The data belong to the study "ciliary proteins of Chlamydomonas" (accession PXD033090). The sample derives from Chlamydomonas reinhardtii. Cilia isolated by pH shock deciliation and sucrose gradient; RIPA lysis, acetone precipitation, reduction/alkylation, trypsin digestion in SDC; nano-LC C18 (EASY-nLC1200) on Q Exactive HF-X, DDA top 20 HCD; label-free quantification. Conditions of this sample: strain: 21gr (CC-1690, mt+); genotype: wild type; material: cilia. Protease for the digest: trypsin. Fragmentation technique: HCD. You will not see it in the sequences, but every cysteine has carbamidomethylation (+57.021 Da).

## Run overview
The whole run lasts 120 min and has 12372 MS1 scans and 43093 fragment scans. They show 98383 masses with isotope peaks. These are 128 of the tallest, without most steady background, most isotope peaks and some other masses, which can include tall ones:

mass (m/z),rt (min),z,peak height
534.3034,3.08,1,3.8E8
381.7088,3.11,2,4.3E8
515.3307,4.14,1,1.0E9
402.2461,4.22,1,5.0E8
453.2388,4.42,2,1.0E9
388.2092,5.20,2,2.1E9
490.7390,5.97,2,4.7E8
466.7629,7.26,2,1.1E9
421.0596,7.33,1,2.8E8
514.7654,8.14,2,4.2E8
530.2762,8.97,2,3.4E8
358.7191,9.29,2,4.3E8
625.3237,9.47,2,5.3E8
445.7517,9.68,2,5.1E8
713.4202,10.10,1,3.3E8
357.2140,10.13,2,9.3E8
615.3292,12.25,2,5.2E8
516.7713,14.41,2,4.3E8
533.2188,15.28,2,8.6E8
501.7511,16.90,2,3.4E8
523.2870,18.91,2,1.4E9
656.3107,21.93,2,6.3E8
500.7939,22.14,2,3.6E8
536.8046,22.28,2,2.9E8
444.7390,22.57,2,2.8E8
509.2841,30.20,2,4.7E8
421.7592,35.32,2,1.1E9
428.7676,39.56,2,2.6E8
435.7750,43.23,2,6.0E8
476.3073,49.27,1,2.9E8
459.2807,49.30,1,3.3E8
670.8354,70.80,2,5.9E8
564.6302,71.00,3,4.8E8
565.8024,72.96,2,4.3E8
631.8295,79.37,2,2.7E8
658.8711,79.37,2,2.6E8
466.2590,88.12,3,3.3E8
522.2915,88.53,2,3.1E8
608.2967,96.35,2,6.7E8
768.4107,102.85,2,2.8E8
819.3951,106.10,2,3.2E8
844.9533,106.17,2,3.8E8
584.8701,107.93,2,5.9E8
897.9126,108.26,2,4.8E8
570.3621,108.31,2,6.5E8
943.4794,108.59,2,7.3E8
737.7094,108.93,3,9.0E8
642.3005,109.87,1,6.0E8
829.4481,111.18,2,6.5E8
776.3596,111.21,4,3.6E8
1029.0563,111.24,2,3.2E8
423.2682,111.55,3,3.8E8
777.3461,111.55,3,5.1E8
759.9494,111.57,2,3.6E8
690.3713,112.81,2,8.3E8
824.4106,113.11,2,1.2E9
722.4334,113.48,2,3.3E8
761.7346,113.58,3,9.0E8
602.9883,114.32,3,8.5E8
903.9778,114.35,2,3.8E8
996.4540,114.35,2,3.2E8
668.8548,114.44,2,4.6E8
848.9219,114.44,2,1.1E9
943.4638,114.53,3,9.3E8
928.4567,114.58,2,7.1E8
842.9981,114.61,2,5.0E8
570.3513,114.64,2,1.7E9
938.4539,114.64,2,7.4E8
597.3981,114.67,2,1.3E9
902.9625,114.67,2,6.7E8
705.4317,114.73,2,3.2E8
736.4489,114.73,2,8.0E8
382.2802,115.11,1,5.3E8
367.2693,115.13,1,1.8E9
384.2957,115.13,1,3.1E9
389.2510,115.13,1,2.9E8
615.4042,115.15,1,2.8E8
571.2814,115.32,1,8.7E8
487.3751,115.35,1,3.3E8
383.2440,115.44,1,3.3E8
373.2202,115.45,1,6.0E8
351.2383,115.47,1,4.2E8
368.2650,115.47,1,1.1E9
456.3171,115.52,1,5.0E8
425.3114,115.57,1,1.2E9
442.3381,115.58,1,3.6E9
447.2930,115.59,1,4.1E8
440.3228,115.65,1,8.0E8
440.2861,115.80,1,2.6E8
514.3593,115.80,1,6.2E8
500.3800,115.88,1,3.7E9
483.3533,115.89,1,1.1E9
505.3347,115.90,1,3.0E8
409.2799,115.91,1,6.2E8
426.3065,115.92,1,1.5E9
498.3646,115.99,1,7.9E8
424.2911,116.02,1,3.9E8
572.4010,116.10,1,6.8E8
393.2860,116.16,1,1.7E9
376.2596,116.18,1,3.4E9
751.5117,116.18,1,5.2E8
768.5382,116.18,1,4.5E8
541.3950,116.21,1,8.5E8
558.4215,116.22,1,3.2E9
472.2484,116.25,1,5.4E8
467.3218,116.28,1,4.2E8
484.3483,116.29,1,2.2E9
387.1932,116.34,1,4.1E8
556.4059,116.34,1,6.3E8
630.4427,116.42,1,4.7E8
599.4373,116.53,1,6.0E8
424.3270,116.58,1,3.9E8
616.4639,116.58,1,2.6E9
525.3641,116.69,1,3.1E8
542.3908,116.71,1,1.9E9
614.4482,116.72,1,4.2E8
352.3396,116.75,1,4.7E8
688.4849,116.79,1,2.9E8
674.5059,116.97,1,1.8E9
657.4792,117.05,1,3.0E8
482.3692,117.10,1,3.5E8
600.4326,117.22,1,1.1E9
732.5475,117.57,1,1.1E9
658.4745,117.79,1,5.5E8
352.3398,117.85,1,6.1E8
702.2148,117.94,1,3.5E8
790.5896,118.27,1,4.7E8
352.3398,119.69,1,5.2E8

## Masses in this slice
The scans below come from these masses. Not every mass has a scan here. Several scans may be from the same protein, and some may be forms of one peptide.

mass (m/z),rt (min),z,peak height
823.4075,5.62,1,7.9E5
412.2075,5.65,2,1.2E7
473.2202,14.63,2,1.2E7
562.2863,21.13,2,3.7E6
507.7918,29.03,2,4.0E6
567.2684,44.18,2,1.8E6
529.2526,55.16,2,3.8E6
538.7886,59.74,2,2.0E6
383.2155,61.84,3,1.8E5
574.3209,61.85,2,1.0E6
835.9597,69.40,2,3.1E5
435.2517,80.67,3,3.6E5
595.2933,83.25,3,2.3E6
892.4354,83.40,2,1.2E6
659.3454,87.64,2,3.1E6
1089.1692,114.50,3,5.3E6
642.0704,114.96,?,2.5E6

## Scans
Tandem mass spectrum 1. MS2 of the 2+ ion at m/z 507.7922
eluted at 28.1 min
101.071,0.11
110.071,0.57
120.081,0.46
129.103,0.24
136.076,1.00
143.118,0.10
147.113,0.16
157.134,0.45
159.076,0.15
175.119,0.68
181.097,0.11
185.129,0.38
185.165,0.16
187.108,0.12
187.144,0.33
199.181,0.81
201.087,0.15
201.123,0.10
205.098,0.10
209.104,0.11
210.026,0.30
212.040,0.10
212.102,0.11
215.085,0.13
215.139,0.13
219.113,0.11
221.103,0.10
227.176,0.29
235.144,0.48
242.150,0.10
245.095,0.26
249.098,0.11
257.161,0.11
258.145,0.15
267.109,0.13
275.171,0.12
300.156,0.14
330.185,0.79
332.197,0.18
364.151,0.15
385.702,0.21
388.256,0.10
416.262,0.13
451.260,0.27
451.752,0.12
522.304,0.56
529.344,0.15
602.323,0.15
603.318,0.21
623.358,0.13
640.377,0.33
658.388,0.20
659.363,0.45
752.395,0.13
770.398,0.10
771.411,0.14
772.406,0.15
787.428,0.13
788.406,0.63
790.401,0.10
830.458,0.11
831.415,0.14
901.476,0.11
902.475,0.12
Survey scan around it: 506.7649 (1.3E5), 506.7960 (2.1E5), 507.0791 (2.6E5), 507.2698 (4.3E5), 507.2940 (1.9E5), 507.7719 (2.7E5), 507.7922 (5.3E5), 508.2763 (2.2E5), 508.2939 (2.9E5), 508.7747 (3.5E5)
Proposed sequence: LLEHAYLR
Confidence in the match: 0.99
Source protein: Uncharacterized protein (CHLRE_01g012800v5, A8HPD5)
Annotated peaks: 110.071 (immonium H) | 136.076 (immonium Y) | 175.119 (y1) | 199.181 (a2) | 209.104 (internal-HA) | 227.176 (b2) | 249.098 (internal-EH-18) | 267.109 (internal-EH) | 330.185 (y5^2) | 385.702 (y6-18^2) | 522.304 (y4) | 659.363 (y5) | 770.398 (y6-18) | 788.406 (y6)

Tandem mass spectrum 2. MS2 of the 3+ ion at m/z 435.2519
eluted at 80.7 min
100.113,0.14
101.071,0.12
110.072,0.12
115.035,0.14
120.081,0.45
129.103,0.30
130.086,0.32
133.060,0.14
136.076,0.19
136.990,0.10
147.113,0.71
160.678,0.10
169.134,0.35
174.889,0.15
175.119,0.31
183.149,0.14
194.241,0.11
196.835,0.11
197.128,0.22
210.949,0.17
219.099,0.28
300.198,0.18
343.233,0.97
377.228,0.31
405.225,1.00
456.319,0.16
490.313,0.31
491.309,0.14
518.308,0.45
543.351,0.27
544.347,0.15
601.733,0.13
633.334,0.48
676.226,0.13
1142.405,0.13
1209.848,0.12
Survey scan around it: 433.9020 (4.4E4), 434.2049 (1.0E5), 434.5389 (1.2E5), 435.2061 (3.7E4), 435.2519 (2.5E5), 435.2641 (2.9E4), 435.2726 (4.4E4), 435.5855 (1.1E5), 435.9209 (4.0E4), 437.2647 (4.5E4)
Proposed sequence: none found

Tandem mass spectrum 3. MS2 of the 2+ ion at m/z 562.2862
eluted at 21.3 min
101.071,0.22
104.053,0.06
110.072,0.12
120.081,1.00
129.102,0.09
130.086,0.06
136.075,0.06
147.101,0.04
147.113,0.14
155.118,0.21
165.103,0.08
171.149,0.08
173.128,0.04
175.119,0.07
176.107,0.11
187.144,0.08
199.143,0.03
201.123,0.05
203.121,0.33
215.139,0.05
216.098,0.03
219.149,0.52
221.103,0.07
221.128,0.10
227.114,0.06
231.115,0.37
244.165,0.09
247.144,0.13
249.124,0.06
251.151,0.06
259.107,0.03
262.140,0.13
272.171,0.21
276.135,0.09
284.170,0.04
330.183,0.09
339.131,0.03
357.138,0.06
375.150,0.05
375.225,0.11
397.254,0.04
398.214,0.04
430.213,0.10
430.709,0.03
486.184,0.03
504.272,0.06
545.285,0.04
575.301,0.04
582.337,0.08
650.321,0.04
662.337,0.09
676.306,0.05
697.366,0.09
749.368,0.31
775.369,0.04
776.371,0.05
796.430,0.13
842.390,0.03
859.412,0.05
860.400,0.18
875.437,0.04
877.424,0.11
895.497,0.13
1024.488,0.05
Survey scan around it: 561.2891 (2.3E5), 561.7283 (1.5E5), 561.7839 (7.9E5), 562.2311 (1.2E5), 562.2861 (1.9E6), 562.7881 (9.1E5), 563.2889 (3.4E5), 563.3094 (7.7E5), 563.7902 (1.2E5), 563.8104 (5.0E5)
Proposed sequence: VFQSSAELDK
Confidence in the match: 0.99
Source protein: Subunit of axonemal inner dynein (p38, A4PET3)
Annotated peaks: 101.071 (immonium Q) | 120.081 (immonium F) | 129.102 (y1-18) | 130.086 (y1-17) | 147.113 (y1) | 216.098 (internal-QS) | 219.149 (a2) | 247.144 (b2) | 262.140 (y2) | 276.135 (internal-FQ) | 375.150 (internal-SSAE) | 375.225 (y3) | 430.213 (y8-18^2) | 430.709 (y8-17^2) | 504.272 (y4) | 575.301 (y5) | 662.337 (y6) | 749.368 (y7) | 859.412 (y8-18) | 860.400 (y8-17) | 877.424 (y8) | 1024.488 (y9)

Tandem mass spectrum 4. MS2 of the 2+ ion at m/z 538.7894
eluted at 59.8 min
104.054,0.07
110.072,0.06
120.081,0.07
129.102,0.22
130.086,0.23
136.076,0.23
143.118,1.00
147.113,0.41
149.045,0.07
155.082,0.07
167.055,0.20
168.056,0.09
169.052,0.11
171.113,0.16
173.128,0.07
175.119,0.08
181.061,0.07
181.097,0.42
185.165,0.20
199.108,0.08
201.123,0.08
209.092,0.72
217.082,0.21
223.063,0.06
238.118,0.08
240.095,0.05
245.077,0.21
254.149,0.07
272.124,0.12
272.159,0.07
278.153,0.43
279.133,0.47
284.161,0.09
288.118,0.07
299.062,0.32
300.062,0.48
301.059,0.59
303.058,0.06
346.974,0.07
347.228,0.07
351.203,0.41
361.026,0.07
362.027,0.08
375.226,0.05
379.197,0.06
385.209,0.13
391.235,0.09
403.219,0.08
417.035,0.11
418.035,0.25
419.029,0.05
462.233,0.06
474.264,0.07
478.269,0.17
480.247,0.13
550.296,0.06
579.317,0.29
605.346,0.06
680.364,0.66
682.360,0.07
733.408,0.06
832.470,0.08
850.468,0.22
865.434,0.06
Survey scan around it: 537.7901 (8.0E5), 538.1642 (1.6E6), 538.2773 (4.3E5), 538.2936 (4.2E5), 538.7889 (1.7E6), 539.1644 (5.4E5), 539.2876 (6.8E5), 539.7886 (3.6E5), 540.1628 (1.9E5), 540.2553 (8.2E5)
Proposed sequence: EPGLTTSIMK
Confidence in the match: 0.99
Source protein: Subunit of axonemal inner dynein (p38, A4PET3)
Annotated peaks: 104.054 (immonium M) | 129.102 (y1-18) | 130.086 (y1-17) | 147.113 (y1) | 199.108 (a2) | 209.092 (b2-18) | 254.149 (internal-GLT-18) | 272.159 (internal-GLT) | 278.153 (y2) | 379.197 (b4-18) | 391.235 (y3) | 403.219 (internal-LTTS) | 474.264 (y9^2) | 478.269 (y4) | 480.247 (b5-18) | 579.317 (y5) | 680.364 (y6) | 850.468 (y8)

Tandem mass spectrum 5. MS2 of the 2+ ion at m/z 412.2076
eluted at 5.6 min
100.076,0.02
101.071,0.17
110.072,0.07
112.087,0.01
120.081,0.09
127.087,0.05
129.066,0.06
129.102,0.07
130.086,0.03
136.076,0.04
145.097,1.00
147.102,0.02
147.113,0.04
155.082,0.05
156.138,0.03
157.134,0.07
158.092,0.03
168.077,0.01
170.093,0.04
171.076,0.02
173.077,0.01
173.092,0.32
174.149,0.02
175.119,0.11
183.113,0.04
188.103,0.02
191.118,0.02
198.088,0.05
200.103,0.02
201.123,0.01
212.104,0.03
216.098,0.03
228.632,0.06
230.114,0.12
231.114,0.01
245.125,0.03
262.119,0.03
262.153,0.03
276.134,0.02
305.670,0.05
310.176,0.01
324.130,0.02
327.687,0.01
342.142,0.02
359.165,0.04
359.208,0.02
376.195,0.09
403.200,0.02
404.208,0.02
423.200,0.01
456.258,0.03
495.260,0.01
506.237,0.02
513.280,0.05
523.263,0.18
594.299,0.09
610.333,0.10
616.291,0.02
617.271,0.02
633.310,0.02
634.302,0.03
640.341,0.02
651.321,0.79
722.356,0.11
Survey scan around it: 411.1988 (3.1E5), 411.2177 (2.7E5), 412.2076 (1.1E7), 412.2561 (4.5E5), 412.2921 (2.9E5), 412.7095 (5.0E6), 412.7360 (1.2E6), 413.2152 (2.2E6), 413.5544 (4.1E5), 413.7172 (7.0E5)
Proposed sequence: TAGAFNSR
Confidence in the match: 0.99
Source protein: Uncharacterized protein (CHLRE_01g012800v5, A8HPD5)
Annotated peaks: 101.071 (internal-AG-28) | 112.087 (immonium R-17) | 120.081 (immonium F) | 129.066 (internal-AG) | 145.097 (a2) | 155.082 (b2-18) | 158.092 (y1-17) | 173.092 (b2) | 175.119 (y1) | 200.103 (internal-AGA) | 212.104 (b3-18) | 230.114 (b3) | 245.125 (y2-17) | 262.119 (internal-FN) | 262.153 (y2) | 276.134 (internal-GAF) | 359.165 (y3-17) | 376.195 (y3) | 403.200 (precursor-18^2) | 506.237 (y4-17) | 523.263 (y4) | 594.299 (y5) | 633.310 (y6-18) | 651.321 (y6) | 722.356 (y7)

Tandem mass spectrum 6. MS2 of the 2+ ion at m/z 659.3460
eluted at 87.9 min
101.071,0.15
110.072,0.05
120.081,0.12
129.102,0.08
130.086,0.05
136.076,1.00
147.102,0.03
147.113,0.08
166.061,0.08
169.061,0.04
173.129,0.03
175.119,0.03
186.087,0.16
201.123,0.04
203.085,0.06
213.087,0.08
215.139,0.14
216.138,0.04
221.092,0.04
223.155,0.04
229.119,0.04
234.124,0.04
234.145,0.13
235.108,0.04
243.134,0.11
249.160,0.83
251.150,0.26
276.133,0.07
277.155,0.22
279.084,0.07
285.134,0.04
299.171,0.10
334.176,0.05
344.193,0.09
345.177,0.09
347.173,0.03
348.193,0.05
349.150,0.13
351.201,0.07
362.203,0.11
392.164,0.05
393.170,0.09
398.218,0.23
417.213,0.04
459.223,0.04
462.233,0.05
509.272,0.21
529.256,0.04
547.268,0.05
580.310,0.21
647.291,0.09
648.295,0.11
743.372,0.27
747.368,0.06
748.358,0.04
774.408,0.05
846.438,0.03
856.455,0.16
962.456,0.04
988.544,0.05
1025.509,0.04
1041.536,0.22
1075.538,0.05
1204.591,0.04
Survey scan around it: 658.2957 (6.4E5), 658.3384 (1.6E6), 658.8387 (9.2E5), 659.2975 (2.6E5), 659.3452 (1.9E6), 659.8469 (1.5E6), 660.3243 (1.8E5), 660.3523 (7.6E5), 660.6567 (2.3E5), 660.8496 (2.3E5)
Proposed sequence: LYGQLYAFQSK
Confidence in the match: 0.99
Source protein: Subunit of axonemal inner dynein (p38, A4PET3)
Annotated peaks: 101.071 (immonium Q) | 120.081 (immonium F) | 129.102 (y1-18) | 130.086 (y1-17) | 136.076 (immonium Y) | 147.113 (y1) | 186.087 (internal-GQ) | 221.092 (internal-YG) | 234.145 (y2) | 235.108 (internal-YA) | 249.160 (a2) | 276.133 (internal-FQ) | 277.155 (b2) | 299.171 (internal-GQL) | 334.176 (b3) | 344.193 (y3-18) | 345.177 (y3-17) | 347.173 (internal-AFQ) | 348.193 (internal-LYA) | 349.150 (internal-YGQ) | 362.203 (y3) | 462.233 (b4) | 509.272 (y4) | 580.310 (y5) | 743.372 (y6) | 856.455 (y7) | 1041.536 (y9) | 1204.591 (y10)

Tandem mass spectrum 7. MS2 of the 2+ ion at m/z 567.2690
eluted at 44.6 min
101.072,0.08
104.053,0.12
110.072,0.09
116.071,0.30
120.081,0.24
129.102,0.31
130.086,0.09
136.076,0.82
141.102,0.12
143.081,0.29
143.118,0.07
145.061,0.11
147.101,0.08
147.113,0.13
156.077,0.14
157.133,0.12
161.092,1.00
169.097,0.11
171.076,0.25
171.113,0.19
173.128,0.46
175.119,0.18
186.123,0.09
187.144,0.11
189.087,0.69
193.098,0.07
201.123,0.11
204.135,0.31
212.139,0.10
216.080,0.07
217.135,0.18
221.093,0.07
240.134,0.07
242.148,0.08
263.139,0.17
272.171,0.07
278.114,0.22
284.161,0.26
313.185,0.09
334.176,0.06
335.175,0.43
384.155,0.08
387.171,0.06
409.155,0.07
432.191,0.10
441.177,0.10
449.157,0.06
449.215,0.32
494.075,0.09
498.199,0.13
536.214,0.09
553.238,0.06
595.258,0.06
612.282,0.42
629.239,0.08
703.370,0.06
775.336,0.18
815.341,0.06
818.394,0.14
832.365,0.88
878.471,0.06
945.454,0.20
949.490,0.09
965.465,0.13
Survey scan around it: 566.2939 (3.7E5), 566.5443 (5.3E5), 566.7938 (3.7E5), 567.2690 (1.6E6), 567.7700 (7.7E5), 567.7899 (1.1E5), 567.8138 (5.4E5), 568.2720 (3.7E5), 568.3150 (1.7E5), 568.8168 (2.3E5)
Proposed sequence: TSLGYYNMGK
Confidence in the match: 0.99
Source protein: Subunit of axonemal inner dynein (p38, A4PET3)
Annotated peaks: 104.053 (immonium M) | 129.102 (y1-18) | 130.086 (y1-17) | 136.076 (immonium Y) | 143.118 (internal-LG-28) | 147.113 (y1) | 161.092 (a2) | 171.076 (b2-18) | 171.113 (internal-LG) | 173.128 (internal-SL-28) | 186.123 (y2-18) | 189.087 (b2) | 193.098 (internal-GY-28) | 201.123 (internal-SL) | 204.135 (y2) | 221.093 (internal-GY) | 278.114 (internal-YN) | 284.161 (b3-18) | 334.176 (internal-LGY) | 335.175 (y3) | 384.155 (internal-GYY) | 409.155 (internal-YNM) | 432.191 (y4-17) | 441.177 (internal-YYN) | 449.215 (y4) | 498.199 (internal-GYYN) | 595.258 (y5-17) | 612.282 (y5) | 775.336 (y6) | 815.341 (y7-17) | 832.365 (y7) | 945.454 (y8)

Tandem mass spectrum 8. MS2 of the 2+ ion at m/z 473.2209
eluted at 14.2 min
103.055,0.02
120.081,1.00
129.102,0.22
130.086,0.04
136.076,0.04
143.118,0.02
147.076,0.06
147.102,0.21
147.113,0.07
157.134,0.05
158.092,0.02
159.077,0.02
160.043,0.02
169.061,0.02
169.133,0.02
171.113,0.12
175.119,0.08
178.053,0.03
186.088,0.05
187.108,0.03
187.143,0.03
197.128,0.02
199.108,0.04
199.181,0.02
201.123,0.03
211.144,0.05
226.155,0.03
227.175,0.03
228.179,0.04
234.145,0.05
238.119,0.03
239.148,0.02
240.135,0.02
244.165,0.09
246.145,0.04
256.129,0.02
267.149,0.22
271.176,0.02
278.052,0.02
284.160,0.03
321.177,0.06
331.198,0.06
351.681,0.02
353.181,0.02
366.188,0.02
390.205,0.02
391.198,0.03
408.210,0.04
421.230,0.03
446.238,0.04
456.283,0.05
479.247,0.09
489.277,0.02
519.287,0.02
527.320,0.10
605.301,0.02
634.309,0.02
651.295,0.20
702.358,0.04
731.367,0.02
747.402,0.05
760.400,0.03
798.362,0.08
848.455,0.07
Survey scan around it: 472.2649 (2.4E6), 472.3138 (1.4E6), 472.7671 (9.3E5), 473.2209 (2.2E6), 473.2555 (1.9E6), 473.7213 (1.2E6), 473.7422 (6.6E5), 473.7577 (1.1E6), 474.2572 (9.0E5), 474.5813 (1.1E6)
Proposed sequence: FFGDASSSK
Confidence in the match: 0.99
Source protein: Uncharacterized protein (CHLRE_01g012800v5, A8HPD5)
Annotated peaks: 120.081 (immonium F) | 129.102 (y1-18) | 130.086 (y1-17) | 147.113 (y1) | 159.077 (internal-AS) | 234.145 (y2) | 267.149 (a2) | 321.177 (y3) | 408.210 (y4) | 479.247 (y5) | 651.295 (y7) | 798.362 (y8)

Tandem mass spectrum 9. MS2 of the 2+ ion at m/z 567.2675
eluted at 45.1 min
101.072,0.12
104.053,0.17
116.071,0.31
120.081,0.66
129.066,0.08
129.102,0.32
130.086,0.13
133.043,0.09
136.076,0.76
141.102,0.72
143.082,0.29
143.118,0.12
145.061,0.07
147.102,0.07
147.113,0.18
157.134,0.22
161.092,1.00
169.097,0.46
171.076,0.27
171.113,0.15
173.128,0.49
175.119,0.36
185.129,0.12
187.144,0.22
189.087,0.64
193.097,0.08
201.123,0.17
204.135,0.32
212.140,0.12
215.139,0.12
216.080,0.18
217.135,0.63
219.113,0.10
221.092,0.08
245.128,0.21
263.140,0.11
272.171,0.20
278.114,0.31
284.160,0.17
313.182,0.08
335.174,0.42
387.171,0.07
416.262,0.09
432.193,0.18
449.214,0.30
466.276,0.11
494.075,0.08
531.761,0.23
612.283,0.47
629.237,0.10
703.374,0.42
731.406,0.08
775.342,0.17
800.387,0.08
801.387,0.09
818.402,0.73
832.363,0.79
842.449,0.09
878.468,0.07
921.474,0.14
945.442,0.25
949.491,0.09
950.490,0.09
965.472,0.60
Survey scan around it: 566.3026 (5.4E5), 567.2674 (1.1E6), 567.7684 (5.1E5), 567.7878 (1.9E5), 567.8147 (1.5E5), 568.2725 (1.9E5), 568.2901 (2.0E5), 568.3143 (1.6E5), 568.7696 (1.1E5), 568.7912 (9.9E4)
The same precursor as scan 7. The peaks in common include that scan's y1, y2, y3, y4, y5, y6, y7 and y8.
Proposed sequence: TSLGYYNMGK
Confidence in the match: 0.99
Source protein: Subunit of axonemal inner dynein (p38, A4PET3)
Annotated peaks: 104.053 (immonium M) | 129.102 (y1-18) | 130.086 (y1-17) | 136.076 (immonium Y) | 147.113 (y1) | 161.092 (a2) | 171.076 (b2-18) | 189.087 (b2) | 204.135 (y2) | 284.160 (b3-18) | 335.174 (y3) | 432.193 (y4-17) | 449.214 (y4) | 612.283 (y5) | 775.342 (y6) | 832.363 (y7) | 945.442 (y8)

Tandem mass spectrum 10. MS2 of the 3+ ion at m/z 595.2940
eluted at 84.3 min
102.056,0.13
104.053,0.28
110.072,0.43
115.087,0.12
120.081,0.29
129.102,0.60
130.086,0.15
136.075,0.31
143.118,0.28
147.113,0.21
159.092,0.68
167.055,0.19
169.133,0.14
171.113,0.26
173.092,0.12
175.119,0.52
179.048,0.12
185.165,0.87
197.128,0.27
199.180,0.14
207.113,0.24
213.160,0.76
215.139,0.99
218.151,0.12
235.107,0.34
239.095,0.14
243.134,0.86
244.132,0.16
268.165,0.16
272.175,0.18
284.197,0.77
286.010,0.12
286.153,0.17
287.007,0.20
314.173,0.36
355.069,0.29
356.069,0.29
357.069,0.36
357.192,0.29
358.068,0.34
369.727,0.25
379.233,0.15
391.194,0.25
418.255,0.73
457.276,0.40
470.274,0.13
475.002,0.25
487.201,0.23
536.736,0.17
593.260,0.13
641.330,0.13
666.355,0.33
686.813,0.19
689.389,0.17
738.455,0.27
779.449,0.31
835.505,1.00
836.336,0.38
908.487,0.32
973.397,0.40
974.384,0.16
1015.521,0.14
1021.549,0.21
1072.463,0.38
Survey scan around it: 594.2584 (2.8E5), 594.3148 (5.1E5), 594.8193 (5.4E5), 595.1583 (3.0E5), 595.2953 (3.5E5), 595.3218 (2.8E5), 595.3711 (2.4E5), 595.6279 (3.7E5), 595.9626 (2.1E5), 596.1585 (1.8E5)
Proposed sequence: LEAVWIVHNESDTDR
Confidence in the match: 0.99
Source protein: Uncharacterized protein (CHLRE_01g012800v5, A8HPD5)
Annotated peaks: 102.056 (immonium E) | 110.072 (immonium H) | 159.092 (immonium W) | 175.119 (y1) | 215.139 (a2) | 243.134 (b2) | 314.173 (b3) | 357.192 (internal-AVW) | 391.194 (y3) | 470.274 (internal-AVWI) | 487.201 (y8^2) | 536.736 (y9^2) | 836.336 (y7) | 973.397 (y8) | 1072.463 (y9)
Probably co-isolated: LVAAPPALPAAAK, charge 2, m/z 595.37; its peaks: 147.113 (y1) | 213.160 (b2) | 218.151 (y2) | 284.197 (b3) | 457.276 (y5) | 738.455 (y8) | 835.505 (y9)

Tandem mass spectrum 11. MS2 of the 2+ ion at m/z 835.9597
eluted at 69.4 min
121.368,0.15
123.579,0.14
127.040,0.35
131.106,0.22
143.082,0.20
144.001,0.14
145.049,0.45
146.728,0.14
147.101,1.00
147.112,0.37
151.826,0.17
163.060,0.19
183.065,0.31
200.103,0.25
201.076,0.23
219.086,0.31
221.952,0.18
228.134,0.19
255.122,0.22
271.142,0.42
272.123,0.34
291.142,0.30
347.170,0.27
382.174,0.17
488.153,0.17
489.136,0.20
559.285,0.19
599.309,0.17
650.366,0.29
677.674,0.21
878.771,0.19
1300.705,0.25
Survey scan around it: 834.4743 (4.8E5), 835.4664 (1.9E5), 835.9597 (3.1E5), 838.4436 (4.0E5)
Proposed sequence: none found

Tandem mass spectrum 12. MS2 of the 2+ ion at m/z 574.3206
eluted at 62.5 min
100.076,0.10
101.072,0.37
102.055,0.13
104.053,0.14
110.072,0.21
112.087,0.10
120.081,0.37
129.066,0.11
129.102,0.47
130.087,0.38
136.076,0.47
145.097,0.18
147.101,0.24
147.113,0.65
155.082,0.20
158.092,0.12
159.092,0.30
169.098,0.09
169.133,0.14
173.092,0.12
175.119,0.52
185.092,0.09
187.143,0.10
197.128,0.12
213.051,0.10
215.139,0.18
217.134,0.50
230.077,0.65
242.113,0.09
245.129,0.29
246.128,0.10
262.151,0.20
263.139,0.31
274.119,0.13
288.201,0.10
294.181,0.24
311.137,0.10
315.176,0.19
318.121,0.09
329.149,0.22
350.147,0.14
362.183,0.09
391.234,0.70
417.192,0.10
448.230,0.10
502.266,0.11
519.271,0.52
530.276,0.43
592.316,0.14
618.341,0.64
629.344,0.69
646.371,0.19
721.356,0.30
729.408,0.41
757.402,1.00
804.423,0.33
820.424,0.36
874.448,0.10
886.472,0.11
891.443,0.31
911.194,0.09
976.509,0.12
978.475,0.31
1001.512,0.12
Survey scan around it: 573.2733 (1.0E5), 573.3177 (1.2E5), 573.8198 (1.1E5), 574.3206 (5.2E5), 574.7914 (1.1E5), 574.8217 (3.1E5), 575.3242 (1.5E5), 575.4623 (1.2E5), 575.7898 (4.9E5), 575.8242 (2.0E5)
Proposed sequence: RMELVQPFK
Confidence in the match: 0.99
Source protein: Subunit of axonemal inner dynein (p38, A4PET3)
Annotated peaks: 101.072 (immonium Q) | 102.055 (immonium E) | 104.053 (immonium M) | 112.087 (immonium R-17) | 120.081 (immonium F) | 129.102 (y1-18) | 130.087 (y1-17) | 147.113 (y1) | 294.181 (y2) | 315.176 (b5^2) | 391.234 (y3) | 417.192 (b3) | 502.266 (y4-17) | 530.276 (b4) | 629.344 (b5) | 729.408 (a6) | 757.402 (b6)

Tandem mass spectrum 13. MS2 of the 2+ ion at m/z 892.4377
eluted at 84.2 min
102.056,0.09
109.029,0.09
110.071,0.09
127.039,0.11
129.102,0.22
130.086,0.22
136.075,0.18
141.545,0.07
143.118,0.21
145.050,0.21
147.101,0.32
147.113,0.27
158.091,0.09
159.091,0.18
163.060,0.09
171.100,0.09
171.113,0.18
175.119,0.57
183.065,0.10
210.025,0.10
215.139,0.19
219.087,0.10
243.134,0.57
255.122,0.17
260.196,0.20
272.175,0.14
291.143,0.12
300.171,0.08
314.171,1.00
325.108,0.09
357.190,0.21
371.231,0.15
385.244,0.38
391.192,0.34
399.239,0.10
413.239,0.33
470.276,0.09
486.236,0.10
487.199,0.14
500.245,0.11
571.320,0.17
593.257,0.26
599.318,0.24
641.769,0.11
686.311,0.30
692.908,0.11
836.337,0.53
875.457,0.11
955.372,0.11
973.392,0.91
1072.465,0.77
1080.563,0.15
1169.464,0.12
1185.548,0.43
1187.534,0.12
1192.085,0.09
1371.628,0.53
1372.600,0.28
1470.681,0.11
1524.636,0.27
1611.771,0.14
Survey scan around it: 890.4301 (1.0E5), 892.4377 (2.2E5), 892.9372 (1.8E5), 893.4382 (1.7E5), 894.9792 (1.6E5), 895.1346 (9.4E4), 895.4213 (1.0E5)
The same neutral mass as scan 10, in a different charge state and at about the same time. Shared peaks include that scan's b2, b3, y1, y3, y7, y8, y8^2 and y9.
Proposed sequence: LEAVWIVHNESDTDR
Confidence in the match: 0.99
Source protein: Uncharacterized protein (CHLRE_01g012800v5, A8HPD5)
Annotated peaks: 102.056 (immonium E) | 110.071 (immonium H) | 143.118 (internal-AV-28) | 158.091 (y1-17) | 159.091 (immonium W) | 171.113 (internal-AV) | 175.119 (y1) | 215.139 (a2) | 243.134 (b2) | 272.175 (internal-WI-28) | 300.171 (internal-WI) | 314.171 (b3) | 357.190 (internal-AVW) | 385.244 (a4) | 391.192 (y3) | 399.239 (internal-VWI) | 413.239 (b4) | 470.276 (internal-AVWI) | 486.236 (internal-EAVW) | 487.199 (y8^2) | 571.320 (a5) | 593.257 (y5) | 599.318 (b5) | 686.311 (y11^2) | 836.337 (y7) | 973.392 (y8) | 1072.465 (y9) | 1185.548 (y10) | 1371.628 (y11)

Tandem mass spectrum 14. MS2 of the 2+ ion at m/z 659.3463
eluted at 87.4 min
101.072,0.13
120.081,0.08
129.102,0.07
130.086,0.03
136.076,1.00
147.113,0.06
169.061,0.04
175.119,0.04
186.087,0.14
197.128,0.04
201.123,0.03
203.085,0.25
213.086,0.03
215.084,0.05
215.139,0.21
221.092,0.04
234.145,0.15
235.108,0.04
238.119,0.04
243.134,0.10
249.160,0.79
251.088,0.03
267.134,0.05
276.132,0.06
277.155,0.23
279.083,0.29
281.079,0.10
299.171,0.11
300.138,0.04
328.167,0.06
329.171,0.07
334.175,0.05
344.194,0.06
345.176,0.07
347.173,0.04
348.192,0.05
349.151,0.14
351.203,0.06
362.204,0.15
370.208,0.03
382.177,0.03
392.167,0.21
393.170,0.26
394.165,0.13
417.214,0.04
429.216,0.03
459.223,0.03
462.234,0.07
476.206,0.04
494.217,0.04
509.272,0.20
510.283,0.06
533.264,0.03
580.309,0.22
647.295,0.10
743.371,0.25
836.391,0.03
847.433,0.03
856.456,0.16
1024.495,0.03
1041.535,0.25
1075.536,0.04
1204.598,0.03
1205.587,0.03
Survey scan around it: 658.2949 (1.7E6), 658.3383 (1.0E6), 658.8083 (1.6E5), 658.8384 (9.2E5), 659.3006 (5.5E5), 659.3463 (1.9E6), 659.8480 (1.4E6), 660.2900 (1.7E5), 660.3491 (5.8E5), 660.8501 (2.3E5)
Same precursor as scan 6. Shared peaks include that scan's y2, y3, y4, y5, y6, y7, y9 and y10.
Proposed sequence: LYGQLYAFQSK
Confidence in the match: 0.99
Source protein: Subunit of axonemal inner dynein (p38, A4PET3)
Annotated peaks: 101.072 (immonium Q) | 120.081 (immonium F) | 129.102 (y1-18) | 130.086 (y1-17) | 136.076 (immonium Y) | 147.113 (y1) | 186.087 (internal-GQ) | 221.092 (internal-YG) | 234.145 (y2) | 235.108 (internal-YA) | 249.160 (a2) | 276.132 (internal-FQ) | 277.155 (b2) | 299.171 (internal-GQL) | 334.175 (b3) | 344.194 (y3-18) | 345.176 (y3-17) | 347.173 (internal-AFQ) | 348.192 (internal-LYA) | 349.151 (internal-YGQ) | 362.204 (y3) | 382.177 (internal-YAF) | 462.234 (b4) | 509.272 (y4) | 580.309 (y5) | 743.371 (y6) | 856.456 (y7) | 1041.535 (y9) | 1204.598 (y10)

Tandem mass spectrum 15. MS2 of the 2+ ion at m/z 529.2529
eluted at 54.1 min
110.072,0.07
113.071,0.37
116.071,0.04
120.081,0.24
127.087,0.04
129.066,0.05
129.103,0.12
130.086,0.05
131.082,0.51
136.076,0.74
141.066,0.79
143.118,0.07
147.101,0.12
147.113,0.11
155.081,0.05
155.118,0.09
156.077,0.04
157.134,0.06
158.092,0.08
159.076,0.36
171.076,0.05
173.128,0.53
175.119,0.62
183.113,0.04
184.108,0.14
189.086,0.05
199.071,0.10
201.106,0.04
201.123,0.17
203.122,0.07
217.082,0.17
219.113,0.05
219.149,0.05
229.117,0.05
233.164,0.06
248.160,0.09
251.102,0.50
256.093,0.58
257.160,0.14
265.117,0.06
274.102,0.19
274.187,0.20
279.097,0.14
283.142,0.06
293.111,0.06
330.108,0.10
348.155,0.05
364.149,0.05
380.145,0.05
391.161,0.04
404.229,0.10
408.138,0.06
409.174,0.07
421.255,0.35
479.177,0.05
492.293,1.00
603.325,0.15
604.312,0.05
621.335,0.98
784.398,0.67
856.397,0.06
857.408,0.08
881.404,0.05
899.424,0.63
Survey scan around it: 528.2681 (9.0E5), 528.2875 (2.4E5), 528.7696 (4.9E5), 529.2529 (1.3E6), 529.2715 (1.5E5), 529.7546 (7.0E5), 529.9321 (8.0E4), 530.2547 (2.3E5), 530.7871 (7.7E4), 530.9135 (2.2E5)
Proposed sequence: GTDYEAFVR
Confidence in the match: 0.99
Source protein: Uncharacterized protein (CHLRE_01g012800v5, A8HPD5)
Annotated peaks: 120.081 (immonium F) | 131.082 (a2) | 136.076 (immonium Y) | 141.066 (b2-18) | 158.092 (y1-17) | 159.076 (b2) | 175.119 (y1) | 189.086 (internal-TD-28) | 199.071 (internal-TD-18) | 217.082 (internal-TD) | 219.113 (internal-AF) | 251.102 (internal-DY-28) | 256.093 (b3-18) | 257.160 (y2-17) | 265.117 (internal-YE-28) | 274.102 (b3) | 274.187 (y2) | 279.097 (internal-DY) | 293.111 (internal-YE) | 348.155 (internal-EAF) | 364.149 (internal-YEA) | 380.145 (internal-TDY) | 404.229 (y3-17) | 408.138 (internal-DYE) | 421.255 (y3) | 479.177 (internal-DYEA) | 492.293 (y4) | 603.325 (y5-18) | 604.312 (y5-17) | 621.335 (y5) | 784.398 (y6) | 899.424 (y7)

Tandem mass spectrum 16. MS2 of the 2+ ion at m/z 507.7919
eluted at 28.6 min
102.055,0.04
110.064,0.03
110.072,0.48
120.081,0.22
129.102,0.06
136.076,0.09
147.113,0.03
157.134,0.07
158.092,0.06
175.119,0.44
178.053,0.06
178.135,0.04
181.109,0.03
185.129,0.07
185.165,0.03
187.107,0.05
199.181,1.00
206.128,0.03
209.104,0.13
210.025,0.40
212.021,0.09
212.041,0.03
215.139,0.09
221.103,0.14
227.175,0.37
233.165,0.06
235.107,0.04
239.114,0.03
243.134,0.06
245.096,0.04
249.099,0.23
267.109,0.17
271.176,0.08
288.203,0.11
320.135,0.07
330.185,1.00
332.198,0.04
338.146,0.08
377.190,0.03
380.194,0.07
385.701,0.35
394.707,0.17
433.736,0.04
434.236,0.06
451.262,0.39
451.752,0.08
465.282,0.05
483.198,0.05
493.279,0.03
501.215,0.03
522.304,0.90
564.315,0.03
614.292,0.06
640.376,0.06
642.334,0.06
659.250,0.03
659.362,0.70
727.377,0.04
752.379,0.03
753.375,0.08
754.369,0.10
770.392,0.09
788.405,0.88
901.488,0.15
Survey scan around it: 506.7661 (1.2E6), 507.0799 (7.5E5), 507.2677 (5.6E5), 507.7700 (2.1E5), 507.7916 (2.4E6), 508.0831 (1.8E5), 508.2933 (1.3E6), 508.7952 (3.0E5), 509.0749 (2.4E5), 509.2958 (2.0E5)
The same precursor as scan 1. Recurring here: that scan's b2, y1, y4, y5, y5^2 and y6.
Proposed sequence: LLEHAYLR
Confidence in the match: 0.99
Source protein: Uncharacterized protein (CHLRE_01g012800v5, A8HPD5)
Annotated peaks: 102.055 (immonium E) | 110.072 (immonium H) | 136.076 (immonium Y) | 158.092 (y1-17) | 175.119 (y1) | 181.109 (internal-HA-28) | 199.181 (a2) | 209.104 (internal-HA) | 215.139 (internal-LE-28) | 227.175 (b2) | 235.107 (internal-AY) | 239.114 (internal-EH-28) | 243.134 (internal-LE) | 249.099 (internal-EH-18) | 267.109 (internal-EH) | 271.176 (y2-17) | 288.203 (y2) | 320.135 (internal-EHA-18) | 330.185 (y5^2) | 338.146 (internal-EHA) | 380.194 (internal-LEH) | 385.701 (y6-18^2) | 394.707 (y6^2) | 434.236 (y3-17) | 451.262 (y3) | 465.282 (a4) | 493.279 (b4) | 522.304 (y4) | 564.315 (b5) | 642.334 (y5-17) | 659.362 (y5) | 727.377 (b6) | 770.392 (y6-18) | 788.405 (y6) | 901.488 (y7)

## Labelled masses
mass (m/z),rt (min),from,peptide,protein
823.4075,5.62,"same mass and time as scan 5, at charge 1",TAGAFNSR,Uncharacterized protein (A8HPD5)
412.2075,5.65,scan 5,TAGAFNSR,Uncharacterized protein (A8HPD5)
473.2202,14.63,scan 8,FFGDASSSK,Uncharacterized protein (A8HPD5)
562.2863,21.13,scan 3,VFQSSAELDK,p38
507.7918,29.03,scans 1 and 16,LLEHAYLR,Uncharacterized protein (A8HPD5)
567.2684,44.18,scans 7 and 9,TSLGYYNMGK,p38
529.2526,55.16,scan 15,GTDYEAFVR,Uncharacterized protein (A8HPD5)
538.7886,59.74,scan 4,EPGLTTSIMK,p38
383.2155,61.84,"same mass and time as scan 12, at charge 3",RMELVQPFK,p38
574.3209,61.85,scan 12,RMELVQPFK,p38
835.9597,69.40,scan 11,unknown,-
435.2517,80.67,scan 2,unknown,-
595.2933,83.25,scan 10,LEAVWIVHNESDTDR,Uncharacterized protein (A8HPD5)
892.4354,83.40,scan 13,LEAVWIVHNESDTDR,Uncharacterized protein (A8HPD5)
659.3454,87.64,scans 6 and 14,LYGQLYAFQSK,p38
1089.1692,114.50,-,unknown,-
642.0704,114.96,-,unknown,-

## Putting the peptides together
- Scans 1, 5, 8, 10, 13, 15 and 16: 5 peptides of Uncharacterized protein (CHLRE_01g012800v5, A8HPD5). These scans cover residues 87-101, 176-183 and 393-418 of its 447 residues.
- Scans 3, 4, 6, 7, 9, 12 and 14: 5 peptides of Subunit of axonemal inner dynein (p38, A4PET3). These scans cover residues 100-108, 188-197, 203-213 and 239-258 of its 380 residues.